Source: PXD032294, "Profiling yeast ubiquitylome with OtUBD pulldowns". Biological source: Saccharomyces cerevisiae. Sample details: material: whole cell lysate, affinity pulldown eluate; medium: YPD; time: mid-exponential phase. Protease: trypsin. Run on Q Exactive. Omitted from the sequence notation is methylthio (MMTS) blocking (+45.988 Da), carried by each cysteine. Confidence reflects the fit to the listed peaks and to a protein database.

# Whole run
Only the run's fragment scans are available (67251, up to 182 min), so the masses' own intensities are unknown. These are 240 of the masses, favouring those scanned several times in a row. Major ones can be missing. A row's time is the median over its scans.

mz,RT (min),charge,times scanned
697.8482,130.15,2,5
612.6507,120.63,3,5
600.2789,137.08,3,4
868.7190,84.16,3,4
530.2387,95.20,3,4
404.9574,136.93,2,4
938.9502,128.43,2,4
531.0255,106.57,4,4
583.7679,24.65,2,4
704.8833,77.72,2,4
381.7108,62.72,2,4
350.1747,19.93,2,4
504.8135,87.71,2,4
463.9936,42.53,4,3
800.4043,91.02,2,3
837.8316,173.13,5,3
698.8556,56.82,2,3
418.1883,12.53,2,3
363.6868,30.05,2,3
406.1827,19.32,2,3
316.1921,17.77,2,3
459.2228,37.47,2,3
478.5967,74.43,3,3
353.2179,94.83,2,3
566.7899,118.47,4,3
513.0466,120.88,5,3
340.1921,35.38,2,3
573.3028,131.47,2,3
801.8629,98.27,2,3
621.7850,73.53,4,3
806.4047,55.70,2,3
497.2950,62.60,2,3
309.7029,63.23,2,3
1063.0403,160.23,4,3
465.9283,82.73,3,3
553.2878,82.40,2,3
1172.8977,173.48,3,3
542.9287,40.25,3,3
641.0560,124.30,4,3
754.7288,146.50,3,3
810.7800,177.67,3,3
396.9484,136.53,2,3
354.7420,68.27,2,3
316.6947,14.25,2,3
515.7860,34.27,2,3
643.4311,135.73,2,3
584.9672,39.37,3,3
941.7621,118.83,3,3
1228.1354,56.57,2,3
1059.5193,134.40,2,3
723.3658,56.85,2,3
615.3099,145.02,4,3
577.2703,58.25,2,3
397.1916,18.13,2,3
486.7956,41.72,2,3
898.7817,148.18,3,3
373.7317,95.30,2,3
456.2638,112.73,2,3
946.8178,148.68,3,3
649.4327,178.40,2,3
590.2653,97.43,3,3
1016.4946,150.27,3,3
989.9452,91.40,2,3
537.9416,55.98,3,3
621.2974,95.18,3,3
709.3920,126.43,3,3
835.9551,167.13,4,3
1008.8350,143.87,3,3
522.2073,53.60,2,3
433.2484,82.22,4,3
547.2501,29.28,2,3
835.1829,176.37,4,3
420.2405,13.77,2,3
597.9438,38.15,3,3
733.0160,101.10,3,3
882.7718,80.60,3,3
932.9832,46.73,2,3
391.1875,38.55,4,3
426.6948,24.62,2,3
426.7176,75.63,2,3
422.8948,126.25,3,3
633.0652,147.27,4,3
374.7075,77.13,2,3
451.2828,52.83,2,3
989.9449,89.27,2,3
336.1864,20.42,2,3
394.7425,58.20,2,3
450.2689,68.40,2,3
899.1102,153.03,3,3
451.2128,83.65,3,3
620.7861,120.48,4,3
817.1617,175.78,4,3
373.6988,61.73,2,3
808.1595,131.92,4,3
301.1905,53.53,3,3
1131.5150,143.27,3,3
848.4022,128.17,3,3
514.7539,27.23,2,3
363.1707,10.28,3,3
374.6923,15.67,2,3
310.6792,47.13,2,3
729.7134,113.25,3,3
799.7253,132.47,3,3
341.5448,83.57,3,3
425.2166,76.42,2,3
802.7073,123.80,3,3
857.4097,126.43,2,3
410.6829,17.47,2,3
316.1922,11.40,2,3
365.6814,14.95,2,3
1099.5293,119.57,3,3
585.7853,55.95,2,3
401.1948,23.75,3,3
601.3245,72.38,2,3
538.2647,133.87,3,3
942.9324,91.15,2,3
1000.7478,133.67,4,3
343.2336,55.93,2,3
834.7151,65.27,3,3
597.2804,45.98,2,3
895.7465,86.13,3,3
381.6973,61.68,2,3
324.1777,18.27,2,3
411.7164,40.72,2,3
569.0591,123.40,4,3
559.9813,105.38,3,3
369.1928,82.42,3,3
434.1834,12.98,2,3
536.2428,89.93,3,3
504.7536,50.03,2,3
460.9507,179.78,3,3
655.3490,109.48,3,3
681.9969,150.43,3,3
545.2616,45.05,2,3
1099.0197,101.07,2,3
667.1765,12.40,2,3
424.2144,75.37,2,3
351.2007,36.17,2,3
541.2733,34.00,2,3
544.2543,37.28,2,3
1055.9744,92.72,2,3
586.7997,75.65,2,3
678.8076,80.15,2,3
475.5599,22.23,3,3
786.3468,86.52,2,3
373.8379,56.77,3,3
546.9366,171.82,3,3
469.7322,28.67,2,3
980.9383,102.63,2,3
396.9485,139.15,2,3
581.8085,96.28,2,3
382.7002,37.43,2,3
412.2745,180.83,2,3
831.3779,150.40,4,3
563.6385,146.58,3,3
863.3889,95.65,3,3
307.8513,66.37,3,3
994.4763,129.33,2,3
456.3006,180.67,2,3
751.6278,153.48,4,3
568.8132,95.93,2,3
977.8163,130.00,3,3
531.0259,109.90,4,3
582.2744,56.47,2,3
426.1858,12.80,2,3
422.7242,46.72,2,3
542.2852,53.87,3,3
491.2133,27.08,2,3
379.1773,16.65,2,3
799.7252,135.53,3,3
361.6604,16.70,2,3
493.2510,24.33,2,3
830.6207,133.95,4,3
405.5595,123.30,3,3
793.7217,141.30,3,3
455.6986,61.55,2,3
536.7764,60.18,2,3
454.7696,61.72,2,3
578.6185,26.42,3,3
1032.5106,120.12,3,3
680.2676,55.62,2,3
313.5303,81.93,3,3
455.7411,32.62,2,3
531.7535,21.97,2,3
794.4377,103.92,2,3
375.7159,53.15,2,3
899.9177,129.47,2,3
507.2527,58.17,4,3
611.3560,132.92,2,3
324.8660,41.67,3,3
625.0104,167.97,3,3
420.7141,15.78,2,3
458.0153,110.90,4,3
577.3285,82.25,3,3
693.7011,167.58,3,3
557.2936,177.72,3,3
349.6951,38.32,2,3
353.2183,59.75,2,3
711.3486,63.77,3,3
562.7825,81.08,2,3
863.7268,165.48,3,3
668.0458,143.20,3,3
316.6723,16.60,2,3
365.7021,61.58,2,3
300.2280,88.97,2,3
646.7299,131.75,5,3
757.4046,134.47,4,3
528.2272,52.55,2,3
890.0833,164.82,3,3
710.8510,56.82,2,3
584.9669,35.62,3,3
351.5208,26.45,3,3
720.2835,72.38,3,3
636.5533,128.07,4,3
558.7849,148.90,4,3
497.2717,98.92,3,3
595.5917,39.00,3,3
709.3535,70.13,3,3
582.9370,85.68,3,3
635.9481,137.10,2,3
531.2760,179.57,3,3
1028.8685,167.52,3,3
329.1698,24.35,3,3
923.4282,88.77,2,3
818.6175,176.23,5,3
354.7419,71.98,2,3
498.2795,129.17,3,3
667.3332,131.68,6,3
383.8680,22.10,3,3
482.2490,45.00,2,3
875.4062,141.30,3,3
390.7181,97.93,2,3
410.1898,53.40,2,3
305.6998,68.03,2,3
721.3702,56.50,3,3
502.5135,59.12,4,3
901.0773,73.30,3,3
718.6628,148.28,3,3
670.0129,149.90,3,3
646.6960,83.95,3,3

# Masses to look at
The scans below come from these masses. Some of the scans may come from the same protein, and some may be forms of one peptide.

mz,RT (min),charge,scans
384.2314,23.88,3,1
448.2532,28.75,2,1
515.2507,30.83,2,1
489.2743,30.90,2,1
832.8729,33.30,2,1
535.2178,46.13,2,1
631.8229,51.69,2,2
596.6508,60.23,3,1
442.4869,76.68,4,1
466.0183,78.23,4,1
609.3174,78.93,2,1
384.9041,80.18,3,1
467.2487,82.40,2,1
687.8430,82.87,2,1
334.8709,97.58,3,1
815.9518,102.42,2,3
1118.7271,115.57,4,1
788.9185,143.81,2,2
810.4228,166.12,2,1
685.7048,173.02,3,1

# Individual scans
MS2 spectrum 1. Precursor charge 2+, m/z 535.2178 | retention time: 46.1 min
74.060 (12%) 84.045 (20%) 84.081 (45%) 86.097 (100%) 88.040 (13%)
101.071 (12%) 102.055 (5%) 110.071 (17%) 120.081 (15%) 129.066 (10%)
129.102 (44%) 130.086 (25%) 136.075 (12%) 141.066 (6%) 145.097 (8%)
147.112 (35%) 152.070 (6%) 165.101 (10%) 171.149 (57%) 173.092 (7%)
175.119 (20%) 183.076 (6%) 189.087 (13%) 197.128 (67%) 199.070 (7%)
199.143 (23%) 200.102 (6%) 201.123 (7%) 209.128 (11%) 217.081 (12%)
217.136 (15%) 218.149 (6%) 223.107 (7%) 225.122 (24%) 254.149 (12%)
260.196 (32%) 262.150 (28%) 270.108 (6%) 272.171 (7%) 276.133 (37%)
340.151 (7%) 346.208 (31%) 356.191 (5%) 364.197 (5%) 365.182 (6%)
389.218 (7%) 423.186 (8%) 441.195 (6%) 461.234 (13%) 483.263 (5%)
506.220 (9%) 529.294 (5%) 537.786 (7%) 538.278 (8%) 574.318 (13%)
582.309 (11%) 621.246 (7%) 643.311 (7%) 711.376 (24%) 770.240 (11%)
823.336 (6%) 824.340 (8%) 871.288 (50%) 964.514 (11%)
Ions assigned:
175.119  y1 +R
262.150  y2 +S
506.220  y4 +ED
621.246  y5 +D
770.240  y6 +C
871.288  y7 +T
199.143  b2 +VV
171.149  a2
74.060  immonium T
84.045  immonium E-H2O
88.040  immonium D
102.055  immonium E
Proposed peptide: VVTCDEDSR
Estimated confidence: 99%

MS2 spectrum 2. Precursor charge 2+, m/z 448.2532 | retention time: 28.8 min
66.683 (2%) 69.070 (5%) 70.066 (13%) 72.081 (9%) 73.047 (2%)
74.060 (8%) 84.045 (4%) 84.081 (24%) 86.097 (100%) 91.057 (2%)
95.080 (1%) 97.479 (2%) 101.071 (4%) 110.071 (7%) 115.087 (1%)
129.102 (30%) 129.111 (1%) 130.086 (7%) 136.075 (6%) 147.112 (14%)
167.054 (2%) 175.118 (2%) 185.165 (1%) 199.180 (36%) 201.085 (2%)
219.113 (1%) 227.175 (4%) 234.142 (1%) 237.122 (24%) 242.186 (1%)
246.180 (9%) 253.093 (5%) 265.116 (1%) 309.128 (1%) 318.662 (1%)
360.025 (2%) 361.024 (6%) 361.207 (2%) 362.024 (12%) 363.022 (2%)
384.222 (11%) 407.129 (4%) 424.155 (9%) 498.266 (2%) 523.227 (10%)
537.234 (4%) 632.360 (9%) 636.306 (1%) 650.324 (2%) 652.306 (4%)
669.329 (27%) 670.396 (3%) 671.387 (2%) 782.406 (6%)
Ions assigned:
147.112  y1 +K
246.180  y2 +V
361.207  y3 +D
498.266  y4 +H
669.329  y6 +GN
782.406  y7 +I
227.175  b2 +II
650.324  b6
129.102  y1-H2O
130.086  y1-NH3
652.306  y6-NH3
199.180  a2
253.093  internal HD
309.128  internal GNH
424.155  internal GNHD
72.081  immonium V
84.081  immonium K-NH3
86.097  immonium L/I
110.071  immonium H
Proposed peptide: IIGNHDVK
Estimated confidence: 99%

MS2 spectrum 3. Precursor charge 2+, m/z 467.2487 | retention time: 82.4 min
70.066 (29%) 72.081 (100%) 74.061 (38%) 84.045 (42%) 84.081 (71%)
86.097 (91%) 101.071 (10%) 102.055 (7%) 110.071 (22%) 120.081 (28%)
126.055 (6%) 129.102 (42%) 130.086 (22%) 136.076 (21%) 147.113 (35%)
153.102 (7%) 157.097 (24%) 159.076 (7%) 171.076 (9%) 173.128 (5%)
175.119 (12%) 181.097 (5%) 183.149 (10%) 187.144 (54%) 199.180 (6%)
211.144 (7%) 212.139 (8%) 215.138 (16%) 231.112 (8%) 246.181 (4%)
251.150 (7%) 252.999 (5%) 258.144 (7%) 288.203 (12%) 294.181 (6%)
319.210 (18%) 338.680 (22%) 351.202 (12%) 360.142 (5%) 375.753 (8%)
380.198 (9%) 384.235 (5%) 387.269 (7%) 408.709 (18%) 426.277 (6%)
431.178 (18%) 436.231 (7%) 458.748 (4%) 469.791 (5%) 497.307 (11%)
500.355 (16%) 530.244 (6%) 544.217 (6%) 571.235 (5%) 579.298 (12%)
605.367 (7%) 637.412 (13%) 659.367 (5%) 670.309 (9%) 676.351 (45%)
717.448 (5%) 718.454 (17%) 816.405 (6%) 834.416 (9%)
Ions assigned:
147.113  y1 +K
246.181  y2 +V
579.298  y5 +ICA
676.351  y6 +P
338.680  y6^2
834.416  y8 +GT
157.097  b2 +VG
258.144  b3 +T
130.086  y1-NH3
380.198  y7-H2O^2
816.405  y8-H2O
408.709  y8-H2O^2
670.309  b7-H2O
129.102  a2
159.076  internal GT
183.149  internal PI-CO
211.144  internal PI
360.142  internal PIC
431.178  internal PICA
530.244  internal PICAV
70.066  immonium P
72.081  immonium V
74.061  immonium T
84.081  immonium K-NH3
86.097  immonium L/I
Proposed peptide: VGTPICAVK
Estimated confidence: 99%

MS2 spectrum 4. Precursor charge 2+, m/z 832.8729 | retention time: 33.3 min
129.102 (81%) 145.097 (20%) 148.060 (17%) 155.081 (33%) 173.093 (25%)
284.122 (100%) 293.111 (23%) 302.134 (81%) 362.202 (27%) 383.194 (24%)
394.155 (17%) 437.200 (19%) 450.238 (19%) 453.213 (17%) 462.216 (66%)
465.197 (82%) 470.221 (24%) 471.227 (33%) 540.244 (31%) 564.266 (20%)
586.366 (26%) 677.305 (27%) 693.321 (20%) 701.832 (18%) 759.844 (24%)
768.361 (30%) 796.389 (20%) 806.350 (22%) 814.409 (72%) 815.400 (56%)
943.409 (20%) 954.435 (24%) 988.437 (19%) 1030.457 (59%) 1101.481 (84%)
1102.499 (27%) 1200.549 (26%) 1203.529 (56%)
Ions assigned:
148.060  y1 +E
462.216  y4 +KAD
677.305  y6 +SQ
806.350  y7 +E
943.409  y8 +H
1101.481  y10 +AS
1200.549  y11 +V
173.093  b2 +AT
302.134  b3 +E
465.197  b4 +Y
564.266  b5 +V
988.437  b9
1203.529  b11 +SQ
701.832  b13^2 +KA
155.081  b2-H2O
284.122  b3-H2O
693.321  b13-NH3^2
145.097  a2
437.200  a4
293.111  internal EY
Proposed peptide: ATEYVASHESQKADE
Estimated confidence: 99%

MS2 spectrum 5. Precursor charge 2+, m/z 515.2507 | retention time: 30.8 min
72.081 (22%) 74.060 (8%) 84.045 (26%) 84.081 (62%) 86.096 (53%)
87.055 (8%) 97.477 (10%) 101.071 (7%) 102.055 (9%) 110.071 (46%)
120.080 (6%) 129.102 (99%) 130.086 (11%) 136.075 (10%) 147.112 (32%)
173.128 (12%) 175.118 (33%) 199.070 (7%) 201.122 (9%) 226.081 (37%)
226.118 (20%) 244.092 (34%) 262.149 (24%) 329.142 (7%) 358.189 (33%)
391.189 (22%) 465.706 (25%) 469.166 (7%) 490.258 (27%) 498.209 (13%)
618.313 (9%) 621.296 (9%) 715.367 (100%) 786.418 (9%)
Ions assigned:
175.118  y1 +R
262.149  y2 +S
391.189  y3 +E
490.258  y4 +V
618.313  y5 +Q
715.367  y6 +P
358.189  y6^2
786.418  y7 +A
244.092  b2 +EN
226.081  b2-H2O
621.296  b6-H2O
102.055  a1
226.118  internal PQ
72.081  immonium V
84.045  immonium E-H2O
87.055  immonium N
101.071  immonium Q
Proposed peptide: ENAPQVESR
Estimated confidence: 99%

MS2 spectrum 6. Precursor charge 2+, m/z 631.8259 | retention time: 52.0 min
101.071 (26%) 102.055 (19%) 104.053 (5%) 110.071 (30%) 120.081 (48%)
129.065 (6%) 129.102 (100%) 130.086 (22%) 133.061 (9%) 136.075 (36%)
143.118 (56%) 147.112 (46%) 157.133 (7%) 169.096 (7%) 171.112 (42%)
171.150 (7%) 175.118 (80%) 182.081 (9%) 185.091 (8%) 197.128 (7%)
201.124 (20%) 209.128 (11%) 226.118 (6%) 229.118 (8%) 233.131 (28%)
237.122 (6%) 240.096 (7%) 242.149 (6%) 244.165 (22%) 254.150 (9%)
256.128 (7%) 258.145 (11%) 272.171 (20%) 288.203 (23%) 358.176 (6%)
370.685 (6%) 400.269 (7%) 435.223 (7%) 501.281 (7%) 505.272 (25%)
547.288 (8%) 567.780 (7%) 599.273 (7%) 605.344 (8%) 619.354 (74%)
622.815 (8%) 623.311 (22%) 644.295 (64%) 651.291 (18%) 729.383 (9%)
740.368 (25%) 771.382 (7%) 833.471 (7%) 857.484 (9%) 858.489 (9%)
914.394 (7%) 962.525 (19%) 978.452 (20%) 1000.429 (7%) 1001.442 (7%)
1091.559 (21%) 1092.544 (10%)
Ions assigned:
175.118  y1 +R
619.354  y5
978.452  y8 +DED
567.780  y9^2 +R
644.295  b5
622.815  precursor-H2O^2
623.311  precursor-NH3^2
102.055  immonium E
120.081  immonium F
Proposed peptide: KRDEDFPLSR
Estimated confidence: 90%

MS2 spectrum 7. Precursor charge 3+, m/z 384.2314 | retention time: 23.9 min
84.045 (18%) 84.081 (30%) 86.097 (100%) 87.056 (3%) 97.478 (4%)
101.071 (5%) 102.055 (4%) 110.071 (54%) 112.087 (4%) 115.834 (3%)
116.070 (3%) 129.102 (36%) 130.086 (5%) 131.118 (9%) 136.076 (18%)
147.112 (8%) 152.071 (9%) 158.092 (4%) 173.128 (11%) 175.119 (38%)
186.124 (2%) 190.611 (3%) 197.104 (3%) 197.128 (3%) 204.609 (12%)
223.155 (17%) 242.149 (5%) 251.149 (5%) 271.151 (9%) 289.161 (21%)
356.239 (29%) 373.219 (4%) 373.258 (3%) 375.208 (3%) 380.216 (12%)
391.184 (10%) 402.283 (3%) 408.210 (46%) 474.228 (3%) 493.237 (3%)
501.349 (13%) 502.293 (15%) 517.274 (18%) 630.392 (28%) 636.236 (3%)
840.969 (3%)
Ions assigned:
147.112  y1 +K
402.283  y3 +VR
501.349  y4 +V
630.392  y5 +E
271.151  b2 +RN
408.210  b3 +H
204.609  b3^2
375.208  b6^2 +IEV
129.102  y1-H2O
130.086  y1-NH3
391.184  b3-NH3
380.216  a3
223.155  internal HI-CO
251.149  internal HI
84.045  immonium E-H2O
84.081  immonium K-NH3
86.097  immonium L/I
87.056  immonium N
102.055  immonium E
110.071  immonium H
112.087  immonium R-NH3
Proposed peptide: RNHIEVVRK
Estimated confidence: 99%

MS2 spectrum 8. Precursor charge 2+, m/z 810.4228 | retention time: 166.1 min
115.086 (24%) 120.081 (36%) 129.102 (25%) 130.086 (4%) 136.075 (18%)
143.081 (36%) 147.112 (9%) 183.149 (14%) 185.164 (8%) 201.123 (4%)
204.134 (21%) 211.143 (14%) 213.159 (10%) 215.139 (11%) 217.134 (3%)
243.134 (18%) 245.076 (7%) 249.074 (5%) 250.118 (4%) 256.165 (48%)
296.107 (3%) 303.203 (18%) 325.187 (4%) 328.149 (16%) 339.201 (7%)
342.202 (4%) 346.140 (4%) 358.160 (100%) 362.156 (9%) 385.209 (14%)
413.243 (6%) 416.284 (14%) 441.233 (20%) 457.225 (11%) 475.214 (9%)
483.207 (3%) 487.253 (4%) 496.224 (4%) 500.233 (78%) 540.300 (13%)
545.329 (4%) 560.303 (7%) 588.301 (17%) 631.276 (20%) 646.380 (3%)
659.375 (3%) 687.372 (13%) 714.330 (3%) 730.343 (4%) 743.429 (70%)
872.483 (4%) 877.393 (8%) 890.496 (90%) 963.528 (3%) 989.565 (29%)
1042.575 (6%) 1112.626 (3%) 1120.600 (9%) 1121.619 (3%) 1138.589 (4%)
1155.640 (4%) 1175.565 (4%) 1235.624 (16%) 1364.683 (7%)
Ions assigned:
147.112  y1 +K
204.134  y2 +G
303.203  y3 +V
416.284  y4 +I
545.329  y5 +E
646.380  y6 +T
743.429  y7 +P
890.496  y8 +F
989.565  y9 +V
1120.600  y10 +M
1235.624  y11 +D
1364.683  y12 +E
143.081  b1 +[Carbamyl]-V
256.165  b2 +L
385.209  b3 +E
500.233  b4 +D
631.276  b5 +M
730.343  b6 +V
129.102  y1-H2O
130.086  y1-NH3
872.483  y8-H2O
115.086  a1
185.164  internal IV-CO
213.159  internal IV
215.139  internal LE-CO
243.134  internal LE
245.076  internal ED
328.149  internal PTE
342.202  internal EIV
346.140  internal DMV
358.160  internal LED
441.233  internal PTEI
475.214  internal FPTE
540.300  internal PTEIV
120.081  immonium F
Proposed peptide: [Carbamyl]-VLEDMVFPTEIVGK
Estimated confidence: 90%

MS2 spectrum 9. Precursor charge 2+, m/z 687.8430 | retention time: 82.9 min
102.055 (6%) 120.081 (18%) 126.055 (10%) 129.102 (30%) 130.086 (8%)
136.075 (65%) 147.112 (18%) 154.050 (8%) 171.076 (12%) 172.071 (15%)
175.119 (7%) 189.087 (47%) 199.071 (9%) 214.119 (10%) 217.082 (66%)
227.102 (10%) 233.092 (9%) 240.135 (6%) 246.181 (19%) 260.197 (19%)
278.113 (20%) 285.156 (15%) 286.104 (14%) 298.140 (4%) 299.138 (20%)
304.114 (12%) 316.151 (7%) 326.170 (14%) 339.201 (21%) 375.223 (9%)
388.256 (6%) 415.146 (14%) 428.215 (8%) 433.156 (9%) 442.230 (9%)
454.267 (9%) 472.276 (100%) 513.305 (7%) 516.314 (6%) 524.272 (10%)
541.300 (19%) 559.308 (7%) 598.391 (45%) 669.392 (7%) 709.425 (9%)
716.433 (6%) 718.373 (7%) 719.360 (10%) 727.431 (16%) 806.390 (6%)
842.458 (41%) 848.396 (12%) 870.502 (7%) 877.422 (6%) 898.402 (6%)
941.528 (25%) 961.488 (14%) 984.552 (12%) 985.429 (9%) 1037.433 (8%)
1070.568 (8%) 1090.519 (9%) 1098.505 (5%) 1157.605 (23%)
Ions assigned:
147.112  y1 +K
719.360  y6
848.396  y7 +E
961.488  y8 +I
1090.519  y9 +E
172.071  b2 +NG
285.156  b3 +L
129.102  y1-H2O
130.086  y1-NH3
102.055  immonium E
Proposed peptide: NGLEIEEENLSK
Estimated confidence: 90%
Probable co-eluting peptide: SESEVDEPLQLK (2+, m/z 687.34): b2 217.082, y2 260.197, b3 304.114, y3 388.256, b4 433.156, y5 598.391, y6 727.431, y7 842.458, y8 941.528, y9 1070.568, y10 1157.605

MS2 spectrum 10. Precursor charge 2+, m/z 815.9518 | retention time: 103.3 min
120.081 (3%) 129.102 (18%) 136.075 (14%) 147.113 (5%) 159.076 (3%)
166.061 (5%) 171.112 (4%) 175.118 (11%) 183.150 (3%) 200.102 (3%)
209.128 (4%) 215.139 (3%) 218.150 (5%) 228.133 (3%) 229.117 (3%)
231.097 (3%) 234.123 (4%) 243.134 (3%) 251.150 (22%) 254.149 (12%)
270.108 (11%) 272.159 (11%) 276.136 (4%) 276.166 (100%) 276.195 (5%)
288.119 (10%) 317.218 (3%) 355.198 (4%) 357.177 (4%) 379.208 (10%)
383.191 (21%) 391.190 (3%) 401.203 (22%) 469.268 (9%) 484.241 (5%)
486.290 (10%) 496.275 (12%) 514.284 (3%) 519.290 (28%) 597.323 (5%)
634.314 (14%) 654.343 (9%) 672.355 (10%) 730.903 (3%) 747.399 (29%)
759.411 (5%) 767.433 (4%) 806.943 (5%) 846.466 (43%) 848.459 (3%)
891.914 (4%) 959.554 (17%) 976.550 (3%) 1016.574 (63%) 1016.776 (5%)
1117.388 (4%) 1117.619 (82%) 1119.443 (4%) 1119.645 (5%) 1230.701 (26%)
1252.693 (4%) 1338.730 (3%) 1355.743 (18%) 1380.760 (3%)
Ions assigned:
175.118  y1 +R
276.166  y2 +T
391.190  y3 +D
519.290  y4 +K
634.314  y5 +D
747.399  y6 +I
846.466  y7 +V
959.554  y8 +L
1016.574  y9 +G
1117.619  y10 +T
1230.701  y11 +L
730.903  y13^2 +TE
759.411  y14^2 +G
171.112  b2 +IG
272.159  b3 +T
401.203  b4 +E
514.284  b5 +L
672.355  b7 +TG
1355.743  b13
254.149  b3-H2O
383.191  b4-H2O
496.275  b5-H2O
597.323  b6-H2O
654.343  b7-H2O
767.433  b8-H2O
486.290  a5
806.943  precursor-H2O^2
159.076  internal GT
215.139  internal LT
229.117  internal ID
231.097  internal TE
243.134  internal EL
270.108  internal GTE-H2O
288.119  internal GTE
Proposed peptide: IGTELTGLVIDKDTR
Estimated confidence: 99%

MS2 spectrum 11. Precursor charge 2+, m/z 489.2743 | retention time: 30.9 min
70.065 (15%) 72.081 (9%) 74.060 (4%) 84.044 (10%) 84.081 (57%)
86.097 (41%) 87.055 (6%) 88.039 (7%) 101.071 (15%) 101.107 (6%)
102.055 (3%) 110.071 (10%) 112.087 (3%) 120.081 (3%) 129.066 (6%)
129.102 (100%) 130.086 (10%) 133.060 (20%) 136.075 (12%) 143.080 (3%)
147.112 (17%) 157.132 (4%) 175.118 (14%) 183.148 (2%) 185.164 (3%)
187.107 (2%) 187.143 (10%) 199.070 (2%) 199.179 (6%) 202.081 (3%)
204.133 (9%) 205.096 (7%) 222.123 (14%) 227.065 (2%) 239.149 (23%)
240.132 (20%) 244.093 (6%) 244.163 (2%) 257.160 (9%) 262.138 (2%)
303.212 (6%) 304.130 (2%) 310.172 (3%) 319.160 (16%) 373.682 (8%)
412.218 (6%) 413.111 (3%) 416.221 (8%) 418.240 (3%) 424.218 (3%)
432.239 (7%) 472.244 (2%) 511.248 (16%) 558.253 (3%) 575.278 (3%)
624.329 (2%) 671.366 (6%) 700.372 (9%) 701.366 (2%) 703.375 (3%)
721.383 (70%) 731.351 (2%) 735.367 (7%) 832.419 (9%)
Ions assigned:
147.112  y1 +K
310.172  y2 +Y
424.218  y3 +N
511.248  y4 +S
624.329  y5 +L
721.383  y6 +P
257.160  b2 +KQ
416.221  b7^2
129.102  y1-H2O
130.086  y1-NH3
703.375  y6-H2O
832.419  y7-NH3
239.149  b2-H2O
240.132  b2-NH3
101.107  a1
412.218  internal PLSN
575.278  internal PLSNY
70.065  immonium P
84.044  immonium Q-NH3
84.081  immonium K-NH3
86.097  immonium L/I
87.055  immonium N
101.071  immonium Q
136.075  immonium Y
Proposed peptide: KQPLSNYK
Estimated confidence: 99%

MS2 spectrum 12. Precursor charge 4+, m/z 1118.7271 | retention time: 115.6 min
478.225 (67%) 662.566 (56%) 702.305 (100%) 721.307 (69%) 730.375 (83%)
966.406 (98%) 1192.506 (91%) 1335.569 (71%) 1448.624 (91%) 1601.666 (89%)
Ions assigned:
478.225  y4
721.307  y7 +GAD
966.406  y10 +SSA
1192.506  y12 +PE
702.305  y14^2 +PN
1335.569  b10
Proposed peptide: KNQQNYWDEEFEEDAAQN[Deamidated]EEISATPTPNPESSAGADDTSR
Estimated confidence: 20%
Alternatives: KNQQNYWDEEFEEDAAQNEEISATPTPNPESSAGADDTSR as its M+1 isotope [20%]; KNQQNYWDEEFEEDAAQ[Deamidated]NEEISATPTPNPESSAGADDTSR [5%]
The 1 Da shift has two readings: isotope or deamidation.

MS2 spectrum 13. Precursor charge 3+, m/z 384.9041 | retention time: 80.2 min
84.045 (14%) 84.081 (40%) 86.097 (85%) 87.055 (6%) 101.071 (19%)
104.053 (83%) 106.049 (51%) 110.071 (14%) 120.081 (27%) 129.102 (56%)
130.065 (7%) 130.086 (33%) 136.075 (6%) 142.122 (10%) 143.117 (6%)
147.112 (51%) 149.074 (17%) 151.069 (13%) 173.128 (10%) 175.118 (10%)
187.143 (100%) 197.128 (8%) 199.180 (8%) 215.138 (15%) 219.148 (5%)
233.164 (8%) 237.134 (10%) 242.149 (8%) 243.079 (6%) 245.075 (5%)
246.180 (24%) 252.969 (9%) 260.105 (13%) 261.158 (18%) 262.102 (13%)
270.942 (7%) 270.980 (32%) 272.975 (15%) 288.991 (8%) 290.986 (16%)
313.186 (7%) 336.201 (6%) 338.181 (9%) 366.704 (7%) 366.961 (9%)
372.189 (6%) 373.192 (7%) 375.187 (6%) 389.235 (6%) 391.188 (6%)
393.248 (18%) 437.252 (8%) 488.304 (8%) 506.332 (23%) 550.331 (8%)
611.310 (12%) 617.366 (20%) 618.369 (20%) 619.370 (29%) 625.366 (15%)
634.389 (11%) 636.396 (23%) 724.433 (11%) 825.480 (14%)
Ions assigned:
147.112  y1 +K
389.235  y3 +IE
488.304  y4 +V
625.366  y5 +H
313.186  y5^2
724.433  y6 +V
825.480  y7 +T
215.138  b2 +TI
129.102  y1-H2O
130.086  y1-NH3
197.128  b2-H2O
187.143  a2
336.201  internal VHV
338.181  internal TVH
437.252  internal TVHV
84.045  immonium E-H2O
84.081  immonium K-NH3
86.097  immonium L/I
110.071  immonium H
Proposed peptide: TIITVHVIEK
Estimated confidence: 99%

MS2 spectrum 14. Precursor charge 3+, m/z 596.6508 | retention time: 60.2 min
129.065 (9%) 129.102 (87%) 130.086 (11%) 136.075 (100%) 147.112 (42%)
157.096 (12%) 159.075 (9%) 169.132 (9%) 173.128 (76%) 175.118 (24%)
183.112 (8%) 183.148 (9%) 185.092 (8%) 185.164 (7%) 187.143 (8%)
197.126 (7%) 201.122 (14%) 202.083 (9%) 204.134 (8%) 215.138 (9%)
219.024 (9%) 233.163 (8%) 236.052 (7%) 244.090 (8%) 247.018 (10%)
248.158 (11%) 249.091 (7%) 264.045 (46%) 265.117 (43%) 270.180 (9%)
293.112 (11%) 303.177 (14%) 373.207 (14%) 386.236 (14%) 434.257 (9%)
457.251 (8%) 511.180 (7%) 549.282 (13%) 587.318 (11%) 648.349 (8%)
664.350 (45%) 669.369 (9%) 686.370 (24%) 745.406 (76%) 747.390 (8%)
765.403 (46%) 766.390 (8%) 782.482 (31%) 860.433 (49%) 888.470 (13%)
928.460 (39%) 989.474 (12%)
Ions assigned:
147.112  y1 +K
434.257  y4 +SSI
549.282  y5 +D
648.349  y6 +V
745.406  y7 +P
373.207  y7^2
860.433  y8 +D
989.474  y9 +E
129.102  b2^2 +KK
686.370  b6
130.086  y1-NH3
Proposed peptide: KKVESNIEDPVDSSIK
Estimated confidence: 99%

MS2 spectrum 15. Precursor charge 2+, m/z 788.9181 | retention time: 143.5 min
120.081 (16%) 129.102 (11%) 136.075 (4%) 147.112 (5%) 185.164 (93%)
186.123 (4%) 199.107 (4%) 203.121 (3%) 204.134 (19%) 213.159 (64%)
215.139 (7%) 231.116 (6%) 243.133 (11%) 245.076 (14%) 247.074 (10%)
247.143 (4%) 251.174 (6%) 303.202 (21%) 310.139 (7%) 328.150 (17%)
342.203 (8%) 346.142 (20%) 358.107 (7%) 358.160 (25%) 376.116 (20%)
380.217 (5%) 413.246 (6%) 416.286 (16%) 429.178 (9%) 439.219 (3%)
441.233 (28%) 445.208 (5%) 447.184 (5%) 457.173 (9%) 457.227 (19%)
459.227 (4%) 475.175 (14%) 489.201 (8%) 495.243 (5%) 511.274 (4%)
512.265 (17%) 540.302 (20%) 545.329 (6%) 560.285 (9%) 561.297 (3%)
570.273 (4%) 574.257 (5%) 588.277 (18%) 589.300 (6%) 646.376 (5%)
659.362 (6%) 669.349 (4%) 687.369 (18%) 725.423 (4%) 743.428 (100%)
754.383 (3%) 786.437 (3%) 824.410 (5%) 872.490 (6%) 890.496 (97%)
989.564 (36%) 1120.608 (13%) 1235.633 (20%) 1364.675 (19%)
Relative to scan 8, this peptide measures about 43.01 Da lighter. The peaks in common include that scan's y5, y6, y7, y8, y9, y10, y11 and y12. Shifted by that mass: that scan's b2 to 213.159, b3 to 342.203, b4 to 457.227.
Ions assigned:
147.112  y1 +K
204.134  y2 +G
303.202  y3 +V
416.286  y4 +I
545.329  y5 +E
646.376  y6 +T
743.428  y7 +P
890.496  y8 +F
989.564  y9 +V
1120.608  y10 +M
1235.633  y11 +D
1364.675  y12 +E
213.159  b2 +VL
342.203  b3 +E
457.227  b4 +D
129.102  y1-H2O
186.123  y2-H2O
725.423  y7-H2O
872.490  y8-H2O
439.219  b4-H2O
185.164  a2
199.107  internal PT
203.121  internal MV-CO
215.139  internal LE-CO
231.116  internal MV
243.133  internal LE
245.076  internal ED
247.074  internal DM
247.143  internal VF
310.139  internal PTE-H2O
328.150  internal PTE
346.142  internal DMV
358.107  internal EDM-H2O
358.160  internal LED
376.116  internal EDM
441.233  internal PTEI
489.201  internal LEDM
540.302  internal PTEIV
120.081  immonium F
Proposed peptide: VLEDMVFPTEIVGK
Estimated confidence: 99%

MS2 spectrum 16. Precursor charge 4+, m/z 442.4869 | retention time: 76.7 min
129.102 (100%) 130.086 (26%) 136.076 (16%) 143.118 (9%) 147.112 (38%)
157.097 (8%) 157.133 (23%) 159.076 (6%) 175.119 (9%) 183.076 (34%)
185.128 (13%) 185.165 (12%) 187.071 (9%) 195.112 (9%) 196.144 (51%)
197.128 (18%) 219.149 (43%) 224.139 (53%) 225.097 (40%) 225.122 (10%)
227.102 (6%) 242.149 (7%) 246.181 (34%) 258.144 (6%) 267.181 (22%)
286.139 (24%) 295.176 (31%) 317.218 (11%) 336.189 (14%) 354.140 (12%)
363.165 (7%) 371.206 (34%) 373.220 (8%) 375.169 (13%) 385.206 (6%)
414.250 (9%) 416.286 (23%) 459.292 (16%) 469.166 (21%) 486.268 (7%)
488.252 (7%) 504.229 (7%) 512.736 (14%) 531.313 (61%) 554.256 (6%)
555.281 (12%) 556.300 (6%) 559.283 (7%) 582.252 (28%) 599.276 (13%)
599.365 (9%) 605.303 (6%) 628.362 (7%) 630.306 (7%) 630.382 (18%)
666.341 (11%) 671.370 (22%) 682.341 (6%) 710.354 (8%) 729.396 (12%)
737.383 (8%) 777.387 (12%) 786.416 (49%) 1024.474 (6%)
Ions assigned:
147.112  y1 +K
246.181  y2 +V
416.286  y4 +GI
531.313  y5 +D
630.382  y6 +V
225.097  b2 +SH
354.140  b3 +E
469.166  b4 +D
582.252  b5 +L
1024.474  b9
512.736  b9^2
129.102  y1-H2O
130.086  y1-NH3
504.229  b9-NH3^2
554.256  a5
286.139  internal DGI
385.206  internal IVDG
Proposed peptide: SHEDLKQGEIVDGIVK
Estimated confidence: 99%

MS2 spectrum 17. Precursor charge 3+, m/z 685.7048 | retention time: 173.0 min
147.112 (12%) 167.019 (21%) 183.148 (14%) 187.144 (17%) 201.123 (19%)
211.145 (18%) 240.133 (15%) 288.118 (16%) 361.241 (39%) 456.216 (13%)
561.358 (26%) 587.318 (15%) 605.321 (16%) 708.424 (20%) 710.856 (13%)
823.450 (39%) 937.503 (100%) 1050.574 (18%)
Ions assigned:
147.112  y1 +K
361.241  y3 +TL
561.358  y5 +SL
708.424  y6 +F
823.450  y7 +D
937.503  y8 +N
1050.574  y9 +L
201.123  b2 +VT
605.321  b6
240.133  b3-H2O
587.318  b6-H2O
288.118  internal TDA
Proposed peptide: VTGISFITDALNDFSLTLK
Estimated confidence: 99%

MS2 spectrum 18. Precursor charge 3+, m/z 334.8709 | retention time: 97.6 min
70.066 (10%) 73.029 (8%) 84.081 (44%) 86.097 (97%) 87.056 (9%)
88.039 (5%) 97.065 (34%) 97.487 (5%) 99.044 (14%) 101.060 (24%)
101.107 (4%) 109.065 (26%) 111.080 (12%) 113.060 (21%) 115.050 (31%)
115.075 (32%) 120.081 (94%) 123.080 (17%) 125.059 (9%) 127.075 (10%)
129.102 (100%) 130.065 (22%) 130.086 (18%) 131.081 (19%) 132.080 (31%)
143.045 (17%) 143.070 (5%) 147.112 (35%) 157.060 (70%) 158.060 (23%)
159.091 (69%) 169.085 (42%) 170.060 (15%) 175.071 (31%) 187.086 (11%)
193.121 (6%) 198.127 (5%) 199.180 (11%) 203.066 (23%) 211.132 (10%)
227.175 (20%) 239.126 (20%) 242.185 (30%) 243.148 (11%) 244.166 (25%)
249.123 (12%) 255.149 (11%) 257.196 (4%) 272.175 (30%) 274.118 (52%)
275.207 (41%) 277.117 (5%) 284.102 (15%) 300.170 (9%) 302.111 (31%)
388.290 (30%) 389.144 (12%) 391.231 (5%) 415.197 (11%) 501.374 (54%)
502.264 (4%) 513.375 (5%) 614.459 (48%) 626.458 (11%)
Ions assigned:
147.112  y1 +K
275.207  y2 +K
388.290  y3 +L
501.374  y4 +L
614.459  y5 +L
203.066  b2 +SD
389.144  b3 +W
129.102  y1-H2O
130.086  y1-NH3
257.196  y2-H2O
175.071  a2
415.197  internal DWL
84.081  immonium K-NH3
86.097  immonium L/I
88.039  immonium D
101.107  immonium K
159.091  immonium W
Proposed peptide: SDWLLLKK
Estimated confidence: 99%

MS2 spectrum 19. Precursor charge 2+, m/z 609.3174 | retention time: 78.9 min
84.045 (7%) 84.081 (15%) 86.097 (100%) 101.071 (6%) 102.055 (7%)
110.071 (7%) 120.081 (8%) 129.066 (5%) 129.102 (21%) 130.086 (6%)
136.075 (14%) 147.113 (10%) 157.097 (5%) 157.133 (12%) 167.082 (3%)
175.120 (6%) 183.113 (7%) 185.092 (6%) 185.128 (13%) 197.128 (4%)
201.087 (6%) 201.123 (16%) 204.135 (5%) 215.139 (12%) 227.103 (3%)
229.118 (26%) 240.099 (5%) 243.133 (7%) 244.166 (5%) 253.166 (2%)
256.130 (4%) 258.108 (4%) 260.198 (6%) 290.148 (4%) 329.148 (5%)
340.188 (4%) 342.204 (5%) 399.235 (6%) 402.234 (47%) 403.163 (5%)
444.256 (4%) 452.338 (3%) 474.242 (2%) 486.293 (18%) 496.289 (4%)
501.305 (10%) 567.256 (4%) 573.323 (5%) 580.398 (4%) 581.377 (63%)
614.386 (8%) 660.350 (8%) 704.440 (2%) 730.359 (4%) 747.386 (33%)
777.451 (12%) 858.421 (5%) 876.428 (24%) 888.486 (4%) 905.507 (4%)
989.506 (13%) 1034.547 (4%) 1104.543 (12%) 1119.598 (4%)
Ions assigned:
147.113  y1 +K
260.198  y2 +L
486.293  y4 +PE
573.323  y5 +S
660.350  y6 +S
747.386  y7 +S
876.428  y8 +E
989.506  y9 +L
1104.543  y10 +D
229.118  b2 +ID
342.204  b3 +L
129.102  y1-H2O
130.086  y1-NH3
730.359  y7-NH3
858.421  y8-H2O
201.123  a2
157.097  internal SP-CO
167.082  internal SP-H2O
185.092  internal SP
215.139  internal LE-CO
227.103  internal PE
243.133  internal LE
340.188  internal PEL
84.045  immonium E-H2O
84.081  immonium K-NH3
86.097  immonium L/I
102.055  immonium E
Proposed peptide: IDLESSSPELK
Estimated confidence: 99%

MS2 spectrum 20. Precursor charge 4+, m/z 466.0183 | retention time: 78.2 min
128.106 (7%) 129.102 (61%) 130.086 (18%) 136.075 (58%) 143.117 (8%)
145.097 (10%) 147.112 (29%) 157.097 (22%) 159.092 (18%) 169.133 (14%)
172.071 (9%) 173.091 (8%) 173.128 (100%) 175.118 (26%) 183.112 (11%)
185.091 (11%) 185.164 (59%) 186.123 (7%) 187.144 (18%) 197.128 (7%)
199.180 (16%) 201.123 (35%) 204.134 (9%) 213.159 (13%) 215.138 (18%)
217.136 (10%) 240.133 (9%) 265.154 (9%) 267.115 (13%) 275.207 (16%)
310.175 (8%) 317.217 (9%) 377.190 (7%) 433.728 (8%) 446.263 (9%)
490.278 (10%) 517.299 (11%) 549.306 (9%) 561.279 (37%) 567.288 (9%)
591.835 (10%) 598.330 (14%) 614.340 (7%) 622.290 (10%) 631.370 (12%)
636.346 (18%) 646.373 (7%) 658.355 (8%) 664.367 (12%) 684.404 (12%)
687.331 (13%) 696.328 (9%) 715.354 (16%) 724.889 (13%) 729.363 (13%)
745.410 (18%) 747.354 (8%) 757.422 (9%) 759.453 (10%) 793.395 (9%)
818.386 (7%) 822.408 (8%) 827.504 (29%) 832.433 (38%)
Ions assigned:
147.112  y1 +K
275.207  y2 +K
631.370  y5 +QEV
827.504  y7 +PV
724.889  y12^2
213.159  b2 +VI
129.102  y1-H2O
130.086  y1-NH3
614.340  y5-NH3
185.164  a2
Proposed peptide: VISLEINHQPVQEVKK
Estimated confidence: 85%
Probable co-eluting peptide: EKNEAYFAELGK (3+, m/z 466.90): y2 204.134, y3 317.217, y4 446.263, y5 517.299, y6 664.367

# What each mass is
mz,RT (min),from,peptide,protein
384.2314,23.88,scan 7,RNHIEVVRK,RRP5
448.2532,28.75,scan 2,IIGNHDVK,RRP5
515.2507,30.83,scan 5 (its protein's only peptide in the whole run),ENAPQVESR,ERV1 (rests on one peptide)
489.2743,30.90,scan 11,KQPLSNYK,RRP5
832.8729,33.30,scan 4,ATEYVASHESQKADE,RRP5
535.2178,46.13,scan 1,VVTCDEDSR,RRP5
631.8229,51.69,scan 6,KRDEDFPLSR,RRP5
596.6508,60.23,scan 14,KKVESNIEDPVDSSIK,RRP5
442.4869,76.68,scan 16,SHEDLKQGEIVDGIVK,RRP5
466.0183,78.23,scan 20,VISLEINHQPVQEVKK,FUN12
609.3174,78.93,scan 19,IDLESSSPELK,RPS7B
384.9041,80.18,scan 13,TIITVHVIEK,RRP5
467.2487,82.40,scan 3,VGTPICAVK,FUN12
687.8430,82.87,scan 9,NGLEIEEENLSK,ALE1
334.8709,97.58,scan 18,SDWLLLKK,FUN12
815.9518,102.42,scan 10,IGTELTGLVIDKDTR,RRP5
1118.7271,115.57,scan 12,KNQQNYWDEEFEEDAAQN[Deamidated]EEISATPTPNPESSAGADDTSR (only a guess),"FUN12, if the peptide is right"
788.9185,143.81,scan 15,VLEDMVFPTEIVGK,RPS7B
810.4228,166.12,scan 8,[Carbamyl]-VLEDMVFPTEIVGK,RPS7B
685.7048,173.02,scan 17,VTGISFITDALNDFSLTLK,RRP5

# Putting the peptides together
- Scans 1, 2, 4, 6, 7, 10, 11, 13, 14, 16 and 17: 11 peptides of rRNA biogenesis protein RRP5 (RRP5, Q05022). These scans cover residues 8-17, 697-706, 746-760, 872-887, 938-945, 954-961, 1111-1129, 1170-1185, 1231-1239, 1615-1623 and 1715-1729 of its 1729 residues.
- Scans 3, 18 and 20: 3 peptides of Eukaryotic translation initiation factor 5B (FUN12, P39730). These scans cover residues 893-901, 917-932 and 987-994 of its 1002 residues. Scan 12 may belong here too.
- Scans 8, 15 and 19: 2 peptides of Small ribosomal subunit protein eS7B (RPS7B, P48164). These scans cover residues 25-35 and 125-138 of its 190 residues.